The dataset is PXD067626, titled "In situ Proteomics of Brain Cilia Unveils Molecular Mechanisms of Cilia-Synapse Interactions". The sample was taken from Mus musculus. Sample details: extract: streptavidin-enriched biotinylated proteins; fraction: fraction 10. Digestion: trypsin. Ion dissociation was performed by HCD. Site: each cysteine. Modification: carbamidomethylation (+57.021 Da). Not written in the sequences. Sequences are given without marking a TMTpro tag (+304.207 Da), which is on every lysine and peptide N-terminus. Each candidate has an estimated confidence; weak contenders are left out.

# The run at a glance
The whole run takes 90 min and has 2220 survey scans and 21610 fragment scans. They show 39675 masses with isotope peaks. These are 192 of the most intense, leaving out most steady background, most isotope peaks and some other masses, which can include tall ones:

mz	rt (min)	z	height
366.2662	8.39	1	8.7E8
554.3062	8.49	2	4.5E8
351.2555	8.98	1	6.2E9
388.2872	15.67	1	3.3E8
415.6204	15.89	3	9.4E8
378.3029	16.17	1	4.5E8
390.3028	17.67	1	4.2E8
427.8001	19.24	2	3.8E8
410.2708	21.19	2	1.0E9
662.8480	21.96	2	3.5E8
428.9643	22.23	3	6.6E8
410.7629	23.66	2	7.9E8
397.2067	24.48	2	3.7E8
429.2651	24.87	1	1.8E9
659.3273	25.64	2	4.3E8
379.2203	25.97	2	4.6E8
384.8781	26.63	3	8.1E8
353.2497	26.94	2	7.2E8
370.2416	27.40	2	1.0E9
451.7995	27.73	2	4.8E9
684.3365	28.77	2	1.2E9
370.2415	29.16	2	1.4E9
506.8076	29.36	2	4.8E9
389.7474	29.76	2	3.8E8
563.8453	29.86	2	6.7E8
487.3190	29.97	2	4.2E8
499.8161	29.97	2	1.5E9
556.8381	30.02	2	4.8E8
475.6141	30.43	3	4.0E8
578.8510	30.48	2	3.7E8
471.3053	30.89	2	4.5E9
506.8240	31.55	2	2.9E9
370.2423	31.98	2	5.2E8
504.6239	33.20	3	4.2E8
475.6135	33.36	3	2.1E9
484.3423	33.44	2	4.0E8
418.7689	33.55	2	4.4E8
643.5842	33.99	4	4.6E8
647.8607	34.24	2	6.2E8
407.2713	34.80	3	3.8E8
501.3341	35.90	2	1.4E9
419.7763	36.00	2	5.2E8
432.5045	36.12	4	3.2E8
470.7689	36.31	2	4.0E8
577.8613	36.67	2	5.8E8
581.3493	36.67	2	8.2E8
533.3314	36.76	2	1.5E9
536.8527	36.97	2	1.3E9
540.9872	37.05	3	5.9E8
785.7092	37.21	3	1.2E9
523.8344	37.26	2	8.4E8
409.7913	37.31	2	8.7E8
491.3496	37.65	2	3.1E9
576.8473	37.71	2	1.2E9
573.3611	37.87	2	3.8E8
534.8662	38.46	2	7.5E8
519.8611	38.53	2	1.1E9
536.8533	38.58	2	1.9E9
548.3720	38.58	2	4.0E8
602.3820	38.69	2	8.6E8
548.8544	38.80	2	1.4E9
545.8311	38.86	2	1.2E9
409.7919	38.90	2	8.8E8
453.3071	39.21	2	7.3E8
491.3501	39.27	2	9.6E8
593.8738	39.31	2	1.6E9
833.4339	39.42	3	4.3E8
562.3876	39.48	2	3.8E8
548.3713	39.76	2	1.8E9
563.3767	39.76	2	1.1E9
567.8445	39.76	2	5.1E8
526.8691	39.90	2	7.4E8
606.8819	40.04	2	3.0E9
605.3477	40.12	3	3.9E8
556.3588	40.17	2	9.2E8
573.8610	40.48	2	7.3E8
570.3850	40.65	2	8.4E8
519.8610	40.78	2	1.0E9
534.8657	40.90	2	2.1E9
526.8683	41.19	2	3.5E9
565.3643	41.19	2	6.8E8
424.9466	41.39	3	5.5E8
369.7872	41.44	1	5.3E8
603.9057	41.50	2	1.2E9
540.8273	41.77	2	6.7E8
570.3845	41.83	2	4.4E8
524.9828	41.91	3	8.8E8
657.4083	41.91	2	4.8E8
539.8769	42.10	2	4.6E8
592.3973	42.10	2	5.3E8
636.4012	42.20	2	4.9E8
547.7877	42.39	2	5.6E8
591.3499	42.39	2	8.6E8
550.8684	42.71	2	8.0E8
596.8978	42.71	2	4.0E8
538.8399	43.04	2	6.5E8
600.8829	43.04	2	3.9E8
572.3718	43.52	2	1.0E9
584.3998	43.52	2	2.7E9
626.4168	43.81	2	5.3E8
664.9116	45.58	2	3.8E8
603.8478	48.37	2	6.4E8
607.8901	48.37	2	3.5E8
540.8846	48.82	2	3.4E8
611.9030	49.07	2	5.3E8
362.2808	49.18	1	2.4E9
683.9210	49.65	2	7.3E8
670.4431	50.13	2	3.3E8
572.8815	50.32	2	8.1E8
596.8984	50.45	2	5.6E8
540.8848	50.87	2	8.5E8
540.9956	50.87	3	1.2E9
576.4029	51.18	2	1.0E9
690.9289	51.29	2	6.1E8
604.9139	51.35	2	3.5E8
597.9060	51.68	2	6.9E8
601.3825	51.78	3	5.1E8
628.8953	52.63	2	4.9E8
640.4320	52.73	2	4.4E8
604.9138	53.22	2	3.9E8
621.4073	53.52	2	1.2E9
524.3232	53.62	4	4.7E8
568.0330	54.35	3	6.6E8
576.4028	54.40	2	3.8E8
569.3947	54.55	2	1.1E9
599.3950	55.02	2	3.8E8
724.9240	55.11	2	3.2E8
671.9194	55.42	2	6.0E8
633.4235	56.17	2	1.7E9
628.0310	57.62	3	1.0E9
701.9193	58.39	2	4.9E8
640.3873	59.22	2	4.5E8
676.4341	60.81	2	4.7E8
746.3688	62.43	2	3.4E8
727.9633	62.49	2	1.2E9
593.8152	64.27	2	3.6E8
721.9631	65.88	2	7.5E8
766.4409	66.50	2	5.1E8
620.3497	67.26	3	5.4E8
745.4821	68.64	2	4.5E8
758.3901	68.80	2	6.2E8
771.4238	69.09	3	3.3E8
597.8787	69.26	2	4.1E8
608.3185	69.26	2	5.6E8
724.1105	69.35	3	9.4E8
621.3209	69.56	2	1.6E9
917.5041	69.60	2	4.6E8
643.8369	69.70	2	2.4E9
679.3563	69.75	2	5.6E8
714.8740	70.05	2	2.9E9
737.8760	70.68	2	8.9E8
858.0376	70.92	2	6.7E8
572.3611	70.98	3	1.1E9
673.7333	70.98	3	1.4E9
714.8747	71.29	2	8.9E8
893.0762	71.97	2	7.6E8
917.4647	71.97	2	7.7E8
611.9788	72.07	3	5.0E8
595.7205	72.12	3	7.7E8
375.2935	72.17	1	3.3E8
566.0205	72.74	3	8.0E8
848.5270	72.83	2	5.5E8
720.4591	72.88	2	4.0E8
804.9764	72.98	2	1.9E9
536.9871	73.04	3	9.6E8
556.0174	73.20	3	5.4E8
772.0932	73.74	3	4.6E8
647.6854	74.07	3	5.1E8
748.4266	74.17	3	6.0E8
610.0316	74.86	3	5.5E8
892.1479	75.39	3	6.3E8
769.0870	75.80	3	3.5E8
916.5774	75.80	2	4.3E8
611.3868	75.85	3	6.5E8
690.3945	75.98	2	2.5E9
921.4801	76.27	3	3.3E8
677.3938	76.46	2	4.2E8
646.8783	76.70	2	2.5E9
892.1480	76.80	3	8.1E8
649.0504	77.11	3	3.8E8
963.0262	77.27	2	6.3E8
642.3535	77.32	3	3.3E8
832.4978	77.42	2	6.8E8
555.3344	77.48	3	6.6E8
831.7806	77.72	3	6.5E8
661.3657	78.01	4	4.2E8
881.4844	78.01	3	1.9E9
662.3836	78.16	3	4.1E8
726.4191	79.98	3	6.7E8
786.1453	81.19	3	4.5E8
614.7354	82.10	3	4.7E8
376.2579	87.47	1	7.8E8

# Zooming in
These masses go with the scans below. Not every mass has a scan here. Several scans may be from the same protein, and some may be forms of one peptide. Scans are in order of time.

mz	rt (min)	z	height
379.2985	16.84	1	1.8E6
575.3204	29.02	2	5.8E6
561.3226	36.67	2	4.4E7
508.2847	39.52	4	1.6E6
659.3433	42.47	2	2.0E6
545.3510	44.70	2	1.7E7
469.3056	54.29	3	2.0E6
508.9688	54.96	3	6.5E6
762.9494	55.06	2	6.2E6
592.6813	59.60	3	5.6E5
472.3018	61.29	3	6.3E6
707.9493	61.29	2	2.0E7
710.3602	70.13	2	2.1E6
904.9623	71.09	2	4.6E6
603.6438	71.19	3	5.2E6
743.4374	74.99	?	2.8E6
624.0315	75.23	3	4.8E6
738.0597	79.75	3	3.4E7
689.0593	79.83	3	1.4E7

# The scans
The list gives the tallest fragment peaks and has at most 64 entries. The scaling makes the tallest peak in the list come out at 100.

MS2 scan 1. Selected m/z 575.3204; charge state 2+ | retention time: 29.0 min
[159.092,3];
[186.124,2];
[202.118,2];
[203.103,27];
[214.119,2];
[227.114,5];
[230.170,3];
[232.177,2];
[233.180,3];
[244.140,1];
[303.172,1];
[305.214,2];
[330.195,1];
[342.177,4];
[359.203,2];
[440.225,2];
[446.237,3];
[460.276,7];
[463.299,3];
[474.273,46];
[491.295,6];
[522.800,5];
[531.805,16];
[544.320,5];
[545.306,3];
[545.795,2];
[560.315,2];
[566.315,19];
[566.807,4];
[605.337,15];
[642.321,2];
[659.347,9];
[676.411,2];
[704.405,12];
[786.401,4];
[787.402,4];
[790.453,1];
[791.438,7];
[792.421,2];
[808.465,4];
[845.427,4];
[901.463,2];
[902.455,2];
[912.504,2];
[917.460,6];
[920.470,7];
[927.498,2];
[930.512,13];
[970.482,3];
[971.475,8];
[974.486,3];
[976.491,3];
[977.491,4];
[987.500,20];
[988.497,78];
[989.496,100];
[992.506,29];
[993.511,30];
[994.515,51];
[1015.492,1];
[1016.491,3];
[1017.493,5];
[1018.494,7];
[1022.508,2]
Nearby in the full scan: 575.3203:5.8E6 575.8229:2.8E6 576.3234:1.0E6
Assigned peaks: [(159.092, "Imm-W"), (203.103, "y2"), (305.214, "tag ion"), (342.177, "y3-17"), (359.203, "y3"), (446.237, "y4"), (463.299, "a1"), (474.273, "b5^2"), (491.295, "b1"), (522.800, "b6^2"), (545.306, "y5"), (566.315, "prec-18^2"), (566.807, "prec-17^2"), (605.337, "b2"), (642.321, "y6-17"), (659.347, "y6"), (676.411, "a3"), (704.405, "b3"), (791.438, "b4"), (930.512, "b5-17")]
Assignment: WNVSRPS
Reliability: confident
Lower-ranked matches: n/a

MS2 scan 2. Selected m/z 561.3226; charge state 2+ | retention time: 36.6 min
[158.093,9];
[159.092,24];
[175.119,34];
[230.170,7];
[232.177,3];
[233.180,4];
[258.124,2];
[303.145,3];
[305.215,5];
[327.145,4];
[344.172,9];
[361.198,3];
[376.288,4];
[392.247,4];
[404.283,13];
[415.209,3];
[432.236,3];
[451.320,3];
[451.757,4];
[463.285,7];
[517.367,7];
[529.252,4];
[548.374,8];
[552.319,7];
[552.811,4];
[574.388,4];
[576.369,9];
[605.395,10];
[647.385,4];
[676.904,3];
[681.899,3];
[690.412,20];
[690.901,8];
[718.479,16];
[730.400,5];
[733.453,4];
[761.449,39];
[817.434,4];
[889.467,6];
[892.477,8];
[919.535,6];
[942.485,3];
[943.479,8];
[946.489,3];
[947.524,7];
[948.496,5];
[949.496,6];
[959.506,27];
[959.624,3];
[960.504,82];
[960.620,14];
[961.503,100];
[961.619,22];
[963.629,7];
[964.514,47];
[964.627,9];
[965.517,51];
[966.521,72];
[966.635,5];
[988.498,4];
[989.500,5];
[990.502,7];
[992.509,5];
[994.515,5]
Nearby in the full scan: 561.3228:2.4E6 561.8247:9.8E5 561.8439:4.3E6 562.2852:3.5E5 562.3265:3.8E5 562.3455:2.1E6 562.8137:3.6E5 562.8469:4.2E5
Assigned peaks: [(158.093, "y1-17"), (159.092, "Imm-W"), (175.119, "y1"), (305.215, "tag ion"), (344.172, "y2-17"), (361.198, "y2"), (392.247, "b1"), (415.209, "y3-17"), (432.236, "y3"), (463.285, "b2"), (529.252, "y4-17"), (548.374, "a3"), (552.319, "prec-18^2"), (552.811, "prec-17^2"), (576.369, "b3"), (690.412, "b4"), (730.400, "y6"), (733.453, "a5"), (761.449, "b5"), (919.535, "a6"), (947.524, "b6")]
Assignment: SALNAWR
Reliability: confident
Lower-ranked matches: n/a

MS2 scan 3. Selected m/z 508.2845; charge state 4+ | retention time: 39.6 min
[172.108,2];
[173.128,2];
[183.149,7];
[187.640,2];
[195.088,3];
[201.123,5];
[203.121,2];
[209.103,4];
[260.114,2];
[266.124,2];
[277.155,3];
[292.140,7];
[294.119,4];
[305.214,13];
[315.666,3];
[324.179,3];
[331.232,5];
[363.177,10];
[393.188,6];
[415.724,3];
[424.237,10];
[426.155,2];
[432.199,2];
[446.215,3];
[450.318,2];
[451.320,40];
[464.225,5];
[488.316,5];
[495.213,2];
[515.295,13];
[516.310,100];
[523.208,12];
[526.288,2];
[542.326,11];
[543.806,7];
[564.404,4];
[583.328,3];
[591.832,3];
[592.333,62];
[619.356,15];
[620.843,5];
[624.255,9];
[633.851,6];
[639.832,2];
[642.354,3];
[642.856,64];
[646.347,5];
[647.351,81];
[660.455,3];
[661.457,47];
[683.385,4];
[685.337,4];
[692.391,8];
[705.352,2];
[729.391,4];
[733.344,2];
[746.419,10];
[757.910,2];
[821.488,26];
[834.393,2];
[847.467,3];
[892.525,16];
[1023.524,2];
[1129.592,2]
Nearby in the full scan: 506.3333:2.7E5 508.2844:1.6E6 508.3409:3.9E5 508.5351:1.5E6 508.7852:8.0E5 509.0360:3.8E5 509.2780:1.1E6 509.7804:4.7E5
Assigned peaks: [(173.128, "internal VT-28"), (195.088, "internal GH"), (201.123, "internal VT"), (209.103, "internal HA"), (266.124, "internal GHA"), (292.140, "internal PGH"), (305.214, "tag ion"), (331.232, "y3^2"), (363.177, "internal PGHA"), (393.188, "internal TPGH"), (426.155, "internal GHAC"), (451.320, "y1"), (488.316, "a2"), (515.295, "y6^2"), (516.310, "b2"), (523.208, "internal PGHAC"), (543.806, "y7^2"), (564.404, "y2"), (592.333, "y8^2"), (619.356, "a3"), (633.851, "y9-18^2"), (642.856, "y9^2"), (647.351, "b3"), (661.457, "y3"), (683.385, "y10-18^2"), (685.337, "b10^2"), (692.391, "y10^2"), (729.391, "b4-17"), (746.419, "b4"), (757.910, "y11^2"), (821.488, "y4"), (847.467, "b5"), (892.525, "y5")]
Assignment: PNMVTPGHACPIK
Reliability: confident
Lower-ranked matches: n/a

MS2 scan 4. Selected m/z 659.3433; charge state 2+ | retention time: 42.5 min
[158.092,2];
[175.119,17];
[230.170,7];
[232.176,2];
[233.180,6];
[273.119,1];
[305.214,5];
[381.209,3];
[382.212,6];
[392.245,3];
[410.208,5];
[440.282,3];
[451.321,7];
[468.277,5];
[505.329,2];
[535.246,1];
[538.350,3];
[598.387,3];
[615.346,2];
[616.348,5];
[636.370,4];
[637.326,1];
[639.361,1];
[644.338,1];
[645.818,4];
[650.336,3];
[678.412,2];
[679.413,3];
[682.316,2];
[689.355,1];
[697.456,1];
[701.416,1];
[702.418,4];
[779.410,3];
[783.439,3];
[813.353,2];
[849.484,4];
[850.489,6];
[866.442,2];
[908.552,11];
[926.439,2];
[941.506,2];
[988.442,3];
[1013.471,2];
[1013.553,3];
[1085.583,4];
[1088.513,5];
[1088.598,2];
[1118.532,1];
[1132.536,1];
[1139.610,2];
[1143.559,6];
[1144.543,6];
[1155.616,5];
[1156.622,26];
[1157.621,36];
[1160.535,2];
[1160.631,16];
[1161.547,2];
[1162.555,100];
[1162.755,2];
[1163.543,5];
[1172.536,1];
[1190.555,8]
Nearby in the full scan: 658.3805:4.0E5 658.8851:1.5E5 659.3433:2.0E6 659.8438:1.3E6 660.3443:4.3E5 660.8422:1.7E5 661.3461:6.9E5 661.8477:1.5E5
Assigned peaks: [(158.092, "y1-17"), (175.119, "y1"), (273.119, "y2-17"), (305.214, "tag ion"), (392.245, "b1"), (505.329, "b2"), (535.246, "y5"), (636.370, "b3"), (650.336, "prec-18^2"), (682.316, "y6"), (783.439, "b4"), (813.353, "y7"), (926.439, "y8"), (941.506, "b6"), (1143.559, "b8")]
Assignment: SLMFGTSDR
Reliability: fairly confident
Lower-ranked matches: n/a

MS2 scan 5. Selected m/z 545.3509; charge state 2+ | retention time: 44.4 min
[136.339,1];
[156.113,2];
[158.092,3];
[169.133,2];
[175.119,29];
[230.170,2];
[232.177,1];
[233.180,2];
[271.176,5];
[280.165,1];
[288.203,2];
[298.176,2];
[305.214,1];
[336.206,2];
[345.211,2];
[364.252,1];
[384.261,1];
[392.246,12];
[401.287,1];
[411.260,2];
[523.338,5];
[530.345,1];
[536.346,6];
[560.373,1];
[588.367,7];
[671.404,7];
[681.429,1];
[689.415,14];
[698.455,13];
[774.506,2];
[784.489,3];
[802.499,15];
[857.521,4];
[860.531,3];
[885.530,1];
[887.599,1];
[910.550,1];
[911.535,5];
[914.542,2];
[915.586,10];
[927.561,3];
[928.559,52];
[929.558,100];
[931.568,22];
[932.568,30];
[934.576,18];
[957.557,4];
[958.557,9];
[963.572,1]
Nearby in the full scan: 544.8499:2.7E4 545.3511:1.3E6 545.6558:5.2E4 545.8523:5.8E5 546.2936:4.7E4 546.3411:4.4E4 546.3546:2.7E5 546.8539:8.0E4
Assigned peaks: [(158.092, "y1-17"), (175.119, "y1"), (271.176, "y2-17"), (280.165, "internal PVT-18"), (288.203, "y2"), (298.176, "internal PVT"), (305.214, "tag ion"), (364.252, "a1"), (384.261, "y3-17"), (392.246, "b1"), (401.287, "y3"), (411.260, "internal PVTL"), (536.346, "prec-18^2"), (560.373, "a3"), (588.367, "b3"), (671.404, "b4-18"), (681.429, "y6-17"), (689.415, "b4"), (698.455, "y6"), (774.506, "a5"), (784.489, "b5-18"), (802.499, "b5"), (915.586, "b6")]
Assignment: SPVTLLR
Reliability: fairly confident
Lower-ranked matches: n/a

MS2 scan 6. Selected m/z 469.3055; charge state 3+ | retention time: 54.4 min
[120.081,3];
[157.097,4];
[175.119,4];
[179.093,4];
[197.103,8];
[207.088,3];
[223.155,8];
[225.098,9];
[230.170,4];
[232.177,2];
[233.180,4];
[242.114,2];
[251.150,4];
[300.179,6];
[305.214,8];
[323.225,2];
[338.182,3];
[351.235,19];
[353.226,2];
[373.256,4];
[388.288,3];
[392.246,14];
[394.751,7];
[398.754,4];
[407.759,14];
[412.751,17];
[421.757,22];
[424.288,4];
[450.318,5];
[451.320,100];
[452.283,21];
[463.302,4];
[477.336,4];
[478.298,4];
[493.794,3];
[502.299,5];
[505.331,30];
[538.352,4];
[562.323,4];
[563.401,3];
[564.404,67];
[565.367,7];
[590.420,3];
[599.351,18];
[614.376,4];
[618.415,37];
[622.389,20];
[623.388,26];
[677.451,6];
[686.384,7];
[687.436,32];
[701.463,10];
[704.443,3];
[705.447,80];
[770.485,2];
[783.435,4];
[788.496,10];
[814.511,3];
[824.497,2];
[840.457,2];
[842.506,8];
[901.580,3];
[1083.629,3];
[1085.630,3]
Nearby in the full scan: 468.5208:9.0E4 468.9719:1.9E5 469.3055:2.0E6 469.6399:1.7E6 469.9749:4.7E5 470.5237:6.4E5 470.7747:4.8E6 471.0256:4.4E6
Assigned peaks: [(197.103, "internal SH-28"), (207.088, "internal SH-18"), (223.155, "internal HI-28"), (225.098, "internal SH"), (251.150, "internal HI"), (305.214, "tag ion"), (338.182, "internal LSH"), (351.235, "y3^2"), (392.246, "b1"), (394.751, "y4^2"), (412.751, "b5-18^2"), (421.757, "b5^2"), (451.320, "y1"), (463.302, "prec-18^3"), (477.336, "a2"), (478.298, "b6^2"), (505.331, "b2"), (564.404, "y2"), (590.420, "a3"), (618.415, "b3"), (677.451, "a4"), (687.436, "b4-18"), (701.463, "y3"), (705.447, "b4"), (770.485, "y4-18"), (788.496, "y4"), (814.511, "a5"), (824.497, "b5-18"), (842.506, "b5"), (901.580, "y5")]
Assignment: SILSHIK
Reliability: confident
Lower-ranked matches: n/a

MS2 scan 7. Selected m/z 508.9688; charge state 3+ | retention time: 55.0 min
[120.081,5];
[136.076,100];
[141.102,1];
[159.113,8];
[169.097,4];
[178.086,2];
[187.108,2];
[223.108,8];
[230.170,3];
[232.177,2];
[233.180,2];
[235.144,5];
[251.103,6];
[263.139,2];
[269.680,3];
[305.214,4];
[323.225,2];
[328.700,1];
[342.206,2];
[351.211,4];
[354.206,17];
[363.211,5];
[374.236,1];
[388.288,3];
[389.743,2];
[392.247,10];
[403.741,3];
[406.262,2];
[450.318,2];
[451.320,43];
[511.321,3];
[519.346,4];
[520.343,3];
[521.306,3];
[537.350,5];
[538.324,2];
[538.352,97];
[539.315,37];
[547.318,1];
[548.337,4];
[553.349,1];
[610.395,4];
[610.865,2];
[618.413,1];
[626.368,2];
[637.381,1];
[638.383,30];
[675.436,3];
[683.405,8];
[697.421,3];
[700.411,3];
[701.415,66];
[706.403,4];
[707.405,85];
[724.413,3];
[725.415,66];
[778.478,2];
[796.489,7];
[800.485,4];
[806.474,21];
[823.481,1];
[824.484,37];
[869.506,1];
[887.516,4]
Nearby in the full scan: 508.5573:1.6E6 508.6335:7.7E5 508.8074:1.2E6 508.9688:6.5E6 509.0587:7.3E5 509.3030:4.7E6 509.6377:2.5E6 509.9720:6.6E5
Assigned peaks: [(120.081, "Imm-F"), (136.076, "Imm-Y"), (159.113, "internal VS-28"), (169.097, "internal VS-18"), (187.108, "internal VS"), (223.108, "internal YS-28"), (235.144, "internal VY-28"), (251.103, "internal YS"), (263.139, "internal VY"), (269.680, "y2^2"), (305.214, "tag ion"), (342.206, "y3-18^2"), (351.211, "y3^2"), (392.247, "b1"), (451.320, "y1"), (511.321, "a2"), (520.343, "y2-18"), (521.306, "b2-18"), (538.352, "y2"), (539.315, "b2"), (638.383, "b3"), (683.405, "y3-18"), (697.421, "a4"), (701.415, "y3"), (707.405, "b4-18"), (725.415, "b4"), (796.489, "a5"), (800.485, "y4"), (806.474, "b5-18"), (824.484, "b5"), (869.506, "y5-18"), (887.516, "y5")]
Assignment: SFVSVYSK
Reliability: confident
Lower-ranked matches: n/a

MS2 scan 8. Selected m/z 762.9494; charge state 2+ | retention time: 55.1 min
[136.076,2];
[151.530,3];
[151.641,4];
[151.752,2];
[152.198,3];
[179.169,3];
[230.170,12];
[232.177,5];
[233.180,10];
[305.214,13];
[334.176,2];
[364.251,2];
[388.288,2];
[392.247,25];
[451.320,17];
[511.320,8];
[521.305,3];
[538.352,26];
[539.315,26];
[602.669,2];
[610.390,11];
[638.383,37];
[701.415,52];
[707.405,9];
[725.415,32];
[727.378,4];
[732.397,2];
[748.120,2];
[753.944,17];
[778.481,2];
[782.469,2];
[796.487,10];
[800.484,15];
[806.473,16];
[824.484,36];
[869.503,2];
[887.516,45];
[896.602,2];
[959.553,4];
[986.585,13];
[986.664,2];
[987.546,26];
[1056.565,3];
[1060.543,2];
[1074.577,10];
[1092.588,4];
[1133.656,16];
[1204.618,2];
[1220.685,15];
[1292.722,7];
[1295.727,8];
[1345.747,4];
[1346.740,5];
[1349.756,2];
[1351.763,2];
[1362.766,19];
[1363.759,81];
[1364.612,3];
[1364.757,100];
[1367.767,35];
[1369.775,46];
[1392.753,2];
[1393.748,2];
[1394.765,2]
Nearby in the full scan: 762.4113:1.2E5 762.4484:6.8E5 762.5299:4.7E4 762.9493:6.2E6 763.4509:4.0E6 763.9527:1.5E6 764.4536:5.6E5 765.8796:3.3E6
The same neutral mass as scan 7, at another charge and at about the same time. Recurring here: scan 7's b3, b4, b5, y1, y2, y3, y4 and y5.
Assigned peaks: [(136.076, "Imm-Y"), (305.214, "tag ion"), (334.176, "internal FVS"), (364.251, "a1"), (392.247, "b1"), (451.320, "y1"), (511.320, "a2"), (521.305, "b2-18"), (538.352, "y2"), (539.315, "b2"), (610.390, "a3"), (638.383, "b3"), (701.415, "y3"), (707.405, "b4-18"), (725.415, "b4"), (753.944, "prec-18^2"), (782.469, "y4-18"), (796.487, "a5"), (800.484, "y4"), (806.473, "b5-18"), (824.484, "b5"), (869.503, "y5-18"), (887.516, "y5"), (959.553, "a6"), (986.585, "y6"), (987.546, "b6"), (1056.565, "b7-18"), (1074.577, "b7"), (1133.656, "y7")]
Assignment: SFVSVYSK
Reliability: confident
Lower-ranked matches: n/a

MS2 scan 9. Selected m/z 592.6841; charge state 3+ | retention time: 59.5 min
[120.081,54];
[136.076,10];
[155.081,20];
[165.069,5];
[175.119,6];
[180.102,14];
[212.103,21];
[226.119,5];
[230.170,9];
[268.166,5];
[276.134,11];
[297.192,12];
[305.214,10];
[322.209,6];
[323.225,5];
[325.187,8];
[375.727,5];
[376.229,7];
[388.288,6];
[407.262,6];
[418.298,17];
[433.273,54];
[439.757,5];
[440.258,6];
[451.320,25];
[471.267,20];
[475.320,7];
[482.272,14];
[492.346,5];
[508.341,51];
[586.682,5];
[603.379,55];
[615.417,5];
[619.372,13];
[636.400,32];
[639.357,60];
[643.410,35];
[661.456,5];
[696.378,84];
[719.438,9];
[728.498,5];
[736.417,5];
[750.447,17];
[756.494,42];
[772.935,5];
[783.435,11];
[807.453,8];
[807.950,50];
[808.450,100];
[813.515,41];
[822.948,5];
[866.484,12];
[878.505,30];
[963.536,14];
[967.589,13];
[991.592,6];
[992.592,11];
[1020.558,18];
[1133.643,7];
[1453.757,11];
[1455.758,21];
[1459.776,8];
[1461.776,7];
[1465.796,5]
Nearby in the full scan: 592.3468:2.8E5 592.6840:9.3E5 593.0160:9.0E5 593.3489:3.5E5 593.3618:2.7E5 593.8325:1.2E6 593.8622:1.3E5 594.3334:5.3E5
Assigned peaks: [(175.119, "y1"), (212.103, "internal GPG"), (226.119, "internal GPA"), (268.166, "internal LGP"), (305.214, "tag ion"), (325.187, "internal LGPG"), (433.273, "b1"), (471.267, "y5"), (482.272, "y11^2"), (586.682, "prec-18^3"), (615.417, "a3"), (639.357, "y7"), (643.410, "b3"), (696.378, "y8"), (728.498, "a4"), (756.494, "b4"), (813.515, "b5"), (866.484, "y10"), (963.536, "y11"), (967.589, "b7"), (1020.558, "y12"), (1133.643, "y13")]
Assignment: QPLLGPGLGPAPGAAR
Reliability: confident
Lower-ranked matches: n/a
Another precursor seems to contribute: IGQFQLM(+15.99)QGK (3+), giving y1 451.320, b2 475.320, y2 508.341, b3 603.379, y3 636.400, b4 750.447, y4 783.435, b5 878.505, b6 991.592

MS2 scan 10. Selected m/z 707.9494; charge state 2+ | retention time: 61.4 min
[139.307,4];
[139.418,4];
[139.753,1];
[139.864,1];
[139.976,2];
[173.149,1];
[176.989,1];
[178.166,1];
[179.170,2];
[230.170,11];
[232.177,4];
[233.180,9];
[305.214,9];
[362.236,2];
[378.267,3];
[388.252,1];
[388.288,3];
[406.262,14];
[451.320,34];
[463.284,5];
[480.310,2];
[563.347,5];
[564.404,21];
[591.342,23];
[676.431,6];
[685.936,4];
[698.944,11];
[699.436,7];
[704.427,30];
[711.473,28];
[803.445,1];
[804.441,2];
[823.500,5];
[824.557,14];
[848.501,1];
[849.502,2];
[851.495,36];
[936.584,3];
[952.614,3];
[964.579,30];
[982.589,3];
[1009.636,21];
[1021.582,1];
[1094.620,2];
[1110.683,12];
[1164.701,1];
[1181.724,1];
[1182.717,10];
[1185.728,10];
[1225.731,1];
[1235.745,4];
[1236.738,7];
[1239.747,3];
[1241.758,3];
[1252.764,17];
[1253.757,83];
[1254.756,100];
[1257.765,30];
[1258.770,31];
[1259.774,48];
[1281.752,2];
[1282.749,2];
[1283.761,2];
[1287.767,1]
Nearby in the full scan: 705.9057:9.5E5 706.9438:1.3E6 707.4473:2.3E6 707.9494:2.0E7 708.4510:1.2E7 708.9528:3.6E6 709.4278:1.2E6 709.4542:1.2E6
Assigned peaks: [(305.214, "tag ion"), (378.267, "a1"), (406.262, "b1"), (451.320, "y1"), (463.284, "b2"), (563.347, "a3"), (564.404, "y2"), (591.342, "b3"), (676.431, "a4"), (698.944, "prec-18^2"), (699.436, "prec-17^2"), (704.427, "b4"), (711.473, "y3"), (823.500, "a5"), (824.557, "y4"), (851.495, "b5"), (936.584, "a6"), (952.614, "y5"), (964.579, "b6"), (1009.636, "y6")]
Assignment: TGQLFLK
Reliability: confident
Lower-ranked matches: n/a

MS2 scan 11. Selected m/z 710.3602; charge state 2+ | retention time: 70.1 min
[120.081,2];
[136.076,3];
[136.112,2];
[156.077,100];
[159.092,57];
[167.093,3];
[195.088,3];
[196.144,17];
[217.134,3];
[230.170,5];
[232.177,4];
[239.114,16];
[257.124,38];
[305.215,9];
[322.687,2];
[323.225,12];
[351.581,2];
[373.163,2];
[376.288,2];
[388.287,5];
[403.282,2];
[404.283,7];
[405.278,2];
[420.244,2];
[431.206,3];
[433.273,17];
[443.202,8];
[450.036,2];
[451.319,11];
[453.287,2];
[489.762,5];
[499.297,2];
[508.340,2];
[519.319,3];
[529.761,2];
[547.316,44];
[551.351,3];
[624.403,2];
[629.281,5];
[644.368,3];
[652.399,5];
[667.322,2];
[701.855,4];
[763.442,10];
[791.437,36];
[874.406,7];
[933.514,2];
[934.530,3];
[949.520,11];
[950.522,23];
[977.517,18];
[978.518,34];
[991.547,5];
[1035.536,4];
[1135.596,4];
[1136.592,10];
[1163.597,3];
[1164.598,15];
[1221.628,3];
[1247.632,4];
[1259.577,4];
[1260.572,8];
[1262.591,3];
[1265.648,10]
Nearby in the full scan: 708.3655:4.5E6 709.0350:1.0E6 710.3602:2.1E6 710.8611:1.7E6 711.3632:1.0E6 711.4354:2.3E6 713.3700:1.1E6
Assigned peaks: [(120.081, "Imm-F"), (156.077, "y1"), (159.092, "Imm-W"), (239.114, "y2-18"), (257.124, "y2"), (305.215, "tag ion"), (373.163, "internal WW"), (405.278, "a1"), (431.206, "internal PFW"), (433.273, "b1"), (443.202, "y3"), (519.319, "a2"), (547.316, "b2"), (629.281, "y4"), (644.368, "b3"), (763.442, "a4"), (791.437, "b4"), (949.520, "a5"), (977.517, "b5"), (1135.596, "a6"), (1163.597, "b6")]
Assignment: QNPFWWTH
Reliability: confident
Lower-ranked matches: n/a

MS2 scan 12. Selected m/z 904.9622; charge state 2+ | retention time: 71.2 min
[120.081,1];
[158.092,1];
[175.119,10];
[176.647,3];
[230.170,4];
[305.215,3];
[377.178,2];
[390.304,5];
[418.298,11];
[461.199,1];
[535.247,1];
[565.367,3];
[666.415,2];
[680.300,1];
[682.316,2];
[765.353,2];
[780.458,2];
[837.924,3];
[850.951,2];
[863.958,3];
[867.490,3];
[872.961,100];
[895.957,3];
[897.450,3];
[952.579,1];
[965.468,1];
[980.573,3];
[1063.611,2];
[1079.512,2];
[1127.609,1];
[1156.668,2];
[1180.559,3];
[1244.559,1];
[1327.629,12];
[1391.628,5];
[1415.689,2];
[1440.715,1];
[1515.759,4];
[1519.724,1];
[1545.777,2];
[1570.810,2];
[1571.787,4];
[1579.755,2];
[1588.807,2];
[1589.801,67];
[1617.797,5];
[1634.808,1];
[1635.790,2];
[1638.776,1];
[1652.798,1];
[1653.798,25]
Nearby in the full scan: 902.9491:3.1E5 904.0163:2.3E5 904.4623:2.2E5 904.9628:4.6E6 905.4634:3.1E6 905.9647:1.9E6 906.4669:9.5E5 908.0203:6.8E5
Compared with scan 4, the neutral mass is about 491.24 Da heavier. Shared peaks include scan 4's y1, y5 and y6. Shifted by that mass: scan 4's b3 to 1127.609 (b7 here), b8 to 1634.808 (b12 here).
Assigned peaks: [(120.081, "Imm-F"), (158.092, "y1-17"), (175.119, "y1"), (305.215, "tag ion"), (377.178, "y3"), (390.304, "a1"), (418.298, "b1"), (461.199, "y4-17"), (535.247, "y5"), (565.367, "b2"), (666.415, "b3"), (682.316, "y6"), (765.353, "y7-64"), (780.458, "b4"), (867.490, "b5"), (872.961, "prec-64^2"), (895.957, "prec-18^2"), (952.579, "a6"), (965.468, "y9-64"), (980.573, "b6"), (1063.611, "b7-64"), (1079.512, "y10-64"), (1127.609, "b7"), (1180.559, "y11-64"), (1244.559, "y11"), (1327.629, "y12-64"), (1391.628, "y12"), (1570.810, "b12-64"), (1634.808, "b12")]
Assignment: IFTNSLM(+15.99)FGTSDR
Reliability: confident
Lower-ranked matches: n/a

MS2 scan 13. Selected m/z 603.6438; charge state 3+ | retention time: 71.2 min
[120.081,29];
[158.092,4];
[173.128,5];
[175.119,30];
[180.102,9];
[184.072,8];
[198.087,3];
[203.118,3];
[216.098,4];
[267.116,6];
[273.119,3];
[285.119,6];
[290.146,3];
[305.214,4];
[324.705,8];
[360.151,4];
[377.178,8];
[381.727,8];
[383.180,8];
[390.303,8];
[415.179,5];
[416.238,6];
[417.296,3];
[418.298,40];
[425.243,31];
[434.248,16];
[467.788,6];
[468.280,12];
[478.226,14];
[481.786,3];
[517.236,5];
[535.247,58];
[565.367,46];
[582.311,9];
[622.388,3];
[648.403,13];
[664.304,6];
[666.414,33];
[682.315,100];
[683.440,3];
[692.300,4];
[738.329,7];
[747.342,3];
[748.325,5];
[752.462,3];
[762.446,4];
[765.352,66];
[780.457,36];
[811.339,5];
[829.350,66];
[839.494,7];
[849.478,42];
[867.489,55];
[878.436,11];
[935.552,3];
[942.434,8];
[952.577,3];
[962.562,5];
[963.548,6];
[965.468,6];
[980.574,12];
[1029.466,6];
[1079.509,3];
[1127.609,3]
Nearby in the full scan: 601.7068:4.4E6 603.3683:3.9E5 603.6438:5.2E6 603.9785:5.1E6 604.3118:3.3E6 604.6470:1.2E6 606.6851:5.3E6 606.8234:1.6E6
Same neutral mass as scan 12, at another charge and at about the same time. The peaks in common include that scan's b4, b5, b6, b7, y1, y3, y5 and y6.
Assigned peaks: [(120.081, "Imm-F"), (158.092, "y1-17"), (175.119, "y1"), (198.087, "internal TN-18"), (216.098, "internal TN"), (273.119, "y2-17"), (290.146, "y2"), (305.214, "tag ion"), (360.151, "y3-17"), (377.178, "y3"), (383.180, "y7-64^2"), (390.303, "a1"), (415.179, "y7^2"), (418.298, "b1"), (478.226, "y4"), (517.236, "y5-18"), (535.247, "y5"), (565.367, "b2"), (582.311, "prec-64^3"), (648.403, "b3-18"), (664.304, "y6-18"), (666.414, "b3"), (682.315, "y6"), (752.462, "a4"), (762.446, "b4-18"), (765.352, "y7-64"), (780.457, "b4"), (811.339, "y7-18"), (829.350, "y7"), (839.494, "a5"), (849.478, "b5-18"), (867.489, "b5"), (878.436, "y8-64"), (942.434, "y8"), (952.577, "a6"), (962.562, "b6-18"), (963.548, "b6-17"), (965.468, "y9-64"), (980.574, "b6"), (1029.466, "y9"), (1079.509, "y10-64"), (1127.609, "b7")]
Assignment: IFTNSLM(+15.99)FGTSDR
Reliability: confident
Lower-ranked matches: n/a

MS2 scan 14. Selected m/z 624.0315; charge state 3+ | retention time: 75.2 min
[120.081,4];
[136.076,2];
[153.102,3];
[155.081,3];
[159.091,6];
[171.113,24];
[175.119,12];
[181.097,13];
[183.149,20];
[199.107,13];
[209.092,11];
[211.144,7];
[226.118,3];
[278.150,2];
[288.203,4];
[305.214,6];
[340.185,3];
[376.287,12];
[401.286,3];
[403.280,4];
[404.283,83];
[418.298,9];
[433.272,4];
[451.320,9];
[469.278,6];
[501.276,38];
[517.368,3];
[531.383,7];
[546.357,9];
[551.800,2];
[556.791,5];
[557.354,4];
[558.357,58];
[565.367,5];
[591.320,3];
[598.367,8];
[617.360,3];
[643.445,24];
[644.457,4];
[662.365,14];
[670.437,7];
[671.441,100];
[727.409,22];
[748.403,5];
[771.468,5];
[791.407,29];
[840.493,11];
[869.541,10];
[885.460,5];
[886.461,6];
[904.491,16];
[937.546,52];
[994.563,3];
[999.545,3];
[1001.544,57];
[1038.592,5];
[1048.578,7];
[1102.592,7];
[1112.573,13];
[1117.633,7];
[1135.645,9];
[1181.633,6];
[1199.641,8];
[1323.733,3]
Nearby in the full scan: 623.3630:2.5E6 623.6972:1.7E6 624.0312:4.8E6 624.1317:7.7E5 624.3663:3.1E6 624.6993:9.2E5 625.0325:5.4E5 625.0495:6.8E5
Assigned peaks: [(155.081, "internal PG"), (171.113, "internal GL"), (175.119, "y1"), (181.097, "internal PT-18"), (183.149, "internal LP-28"), (199.107, "internal PT"), (211.144, "internal LP"), (288.203, "y2"), (305.214, "tag ion"), (340.185, "internal PIE"), (376.287, "a1"), (401.286, "y3"), (404.283, "b1"), (469.278, "y8-64^2"), (501.276, "y8^2"), (551.800, "y9^2"), (558.357, "b3"), (591.320, "y10-18^2"), (598.367, "y5-64"), (643.445, "a4"), (662.365, "y5"), (671.441, "b4"), (727.409, "y6-64"), (791.407, "y6"), (840.493, "y7-64"), (869.541, "b6"), (904.491, "y7"), (937.546, "y8-64"), (1001.544, "y8"), (1038.592, "y9-64"), (1102.592, "y9"), (1135.645, "y10-64"), (1181.633, "y10-18"), (1199.641, "y10")]
Assignment: VPGLPTPIENM(+15.99)ILR
Reliability: confident
Lower-ranked matches: n/a

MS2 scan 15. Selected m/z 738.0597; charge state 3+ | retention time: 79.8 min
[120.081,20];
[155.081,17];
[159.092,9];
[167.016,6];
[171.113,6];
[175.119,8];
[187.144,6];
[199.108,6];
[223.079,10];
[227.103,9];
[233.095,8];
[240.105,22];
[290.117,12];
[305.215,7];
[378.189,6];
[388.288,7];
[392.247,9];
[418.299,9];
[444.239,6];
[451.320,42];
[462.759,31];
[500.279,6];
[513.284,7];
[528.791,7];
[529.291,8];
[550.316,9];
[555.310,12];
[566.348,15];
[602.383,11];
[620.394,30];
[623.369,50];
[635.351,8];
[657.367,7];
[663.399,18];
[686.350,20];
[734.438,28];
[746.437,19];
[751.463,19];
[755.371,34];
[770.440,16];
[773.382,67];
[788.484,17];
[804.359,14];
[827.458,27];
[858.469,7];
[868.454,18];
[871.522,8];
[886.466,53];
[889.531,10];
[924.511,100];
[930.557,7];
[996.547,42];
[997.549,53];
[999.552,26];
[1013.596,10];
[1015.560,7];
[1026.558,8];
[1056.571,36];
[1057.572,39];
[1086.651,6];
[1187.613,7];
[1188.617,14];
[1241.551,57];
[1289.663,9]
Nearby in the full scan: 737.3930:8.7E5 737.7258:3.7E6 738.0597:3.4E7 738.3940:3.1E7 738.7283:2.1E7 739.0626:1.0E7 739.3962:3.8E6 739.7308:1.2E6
Assigned peaks: [(120.081, "Imm-F"), (155.081, "internal PG"), (171.113, "internal LG"), (199.108, "internal TP"), (233.095, "internal MT"), (290.117, "internal GMT"), (305.215, "tag ion"), (392.247, "b1"), (451.320, "y1"), (462.759, "y6^2"), (513.284, "y7^2"), (555.310, "b2"), (566.348, "y2"), (623.369, "y3"), (686.350, "b3"), (755.371, "b4-18"), (770.440, "y4"), (773.382, "b4"), (827.458, "y5"), (858.469, "a5"), (868.454, "b5-18"), (886.466, "b5"), (924.511, "y6"), (999.552, "b6"), (1056.571, "b7"), (1057.572, "b7 iso1"), (1187.613, "b8")]
Assignment: SYMSILGMTPGFGDK
Reliability: confident
Lower-ranked matches: n/a

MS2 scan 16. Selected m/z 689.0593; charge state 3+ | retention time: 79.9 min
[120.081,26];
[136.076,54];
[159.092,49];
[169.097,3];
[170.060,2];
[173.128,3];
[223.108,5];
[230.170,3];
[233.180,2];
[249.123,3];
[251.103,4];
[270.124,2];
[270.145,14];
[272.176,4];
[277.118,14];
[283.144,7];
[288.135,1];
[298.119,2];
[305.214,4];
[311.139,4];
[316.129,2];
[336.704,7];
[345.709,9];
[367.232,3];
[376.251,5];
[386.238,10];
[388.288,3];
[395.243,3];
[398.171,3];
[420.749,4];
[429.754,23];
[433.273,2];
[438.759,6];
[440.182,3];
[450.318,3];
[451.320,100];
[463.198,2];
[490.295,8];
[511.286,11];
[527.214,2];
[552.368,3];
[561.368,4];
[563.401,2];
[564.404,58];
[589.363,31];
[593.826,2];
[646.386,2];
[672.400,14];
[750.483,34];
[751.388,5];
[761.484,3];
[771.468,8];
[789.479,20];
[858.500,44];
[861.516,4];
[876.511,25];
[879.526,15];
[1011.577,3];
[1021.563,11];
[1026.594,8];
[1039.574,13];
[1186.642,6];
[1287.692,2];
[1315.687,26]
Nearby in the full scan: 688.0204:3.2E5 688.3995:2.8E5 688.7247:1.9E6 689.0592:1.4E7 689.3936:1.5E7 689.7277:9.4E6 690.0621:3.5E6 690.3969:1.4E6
Assigned peaks: [(120.081, "Imm-F"), (136.076, "Imm-Y"), (159.092, "Imm-W"), (223.108, "internal SY-28"), (249.123, "internal FE-28"), (251.103, "internal SY"), (277.118, "internal FE"), (283.144, "internal YF-28"), (288.135, "internal EW-28"), (298.119, "internal EW-18"), (305.214, "tag ion"), (311.139, "internal YF"), (316.129, "internal EW"), (367.232, "y3-17^2"), (376.251, "b1"), (398.171, "internal SYF"), (433.273, "b2"), (440.182, "internal YFE"), (451.320, "y1"), (463.198, "internal FEW"), (490.295, "b3"), (527.214, "internal SYFE"), (561.368, "a4"), (564.404, "y2"), (589.363, "b4"), (672.400, "b5-18"), (750.483, "y3"), (761.484, "a6"), (771.468, "b6-18"), (789.479, "b6"), (858.500, "b7-18"), (861.516, "y4-18"), (876.511, "b7"), (879.526, "y4"), (1011.577, "a8"), (1021.563, "b8-18"), (1026.594, "y5"), (1039.574, "b8"), (1186.642, "b9"), (1287.692, "a10"), (1315.687, "b10")]
Assignment: AGGVTVSYFEWLK
Reliability: confident
Lower-ranked matches: n/a

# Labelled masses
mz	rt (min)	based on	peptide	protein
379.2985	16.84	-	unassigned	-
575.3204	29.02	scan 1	WNVSRPS	Prpf8
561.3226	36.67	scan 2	SALNAWR	Aldoc
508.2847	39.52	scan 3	PNMVTPGHACPIK	Aldoc
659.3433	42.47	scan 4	SLMFGTSDR	Gh1
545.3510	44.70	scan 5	SPVTLLR	Tnpo3 (or a close relative)
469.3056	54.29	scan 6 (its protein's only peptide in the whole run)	SILSHIK	Vps51 (rests on one peptide)
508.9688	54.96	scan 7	SFVSVYSK	Prpf8
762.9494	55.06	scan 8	SFVSVYSK	Prpf8
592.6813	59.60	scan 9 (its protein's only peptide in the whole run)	QPLLGPGLGPAPGAAR	Slc49a4 (rests on one peptide)
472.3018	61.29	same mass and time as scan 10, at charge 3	TGQLFLK	Prpf8
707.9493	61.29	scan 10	TGQLFLK	Prpf8
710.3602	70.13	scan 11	QNPFWWTH	Prpf8
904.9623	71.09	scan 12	IFTNSLM(+15.99)FGTSDR	Gh1
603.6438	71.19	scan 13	IFTNSLM(+15.99)FGTSDR	Gh1
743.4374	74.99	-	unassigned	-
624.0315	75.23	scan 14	VPGLPTPIENM(+15.99)ILR	Prpf8
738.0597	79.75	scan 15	SYMSILGMTPGFGDK	Glud1
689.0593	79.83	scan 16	AGGVTVSYFEWLK	Glud1

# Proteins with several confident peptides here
- Scans 1, 7, 8, 10, 11 and 14: 5 peptides of Pre-mRNA-processing-splicing factor 8 (Prpf8, Q99PV0). These scans cover residues 728-741, 1173-1180, 1450-1457, 1637-1643 and 1814-1820 of its 2335 residues.
- Scans 2 and 3: 2 peptides of Fructose-bisphosphate aldolase C (Aldoc, P05063). These scans cover residues 231-243 and 309-315 of its 363 residues.
- Scans 4, 12 and 13: 2 peptides of Somatotropin (Gh1, P06880). These scans cover residues 121-133 of its 216 residues.
- Scans 15 and 16: 2 peptides of Glutamate dehydrogenase 1, mitochondrial (Glud1, P26443). These scans cover residues 288-302 and 432-444 of its 558 residues.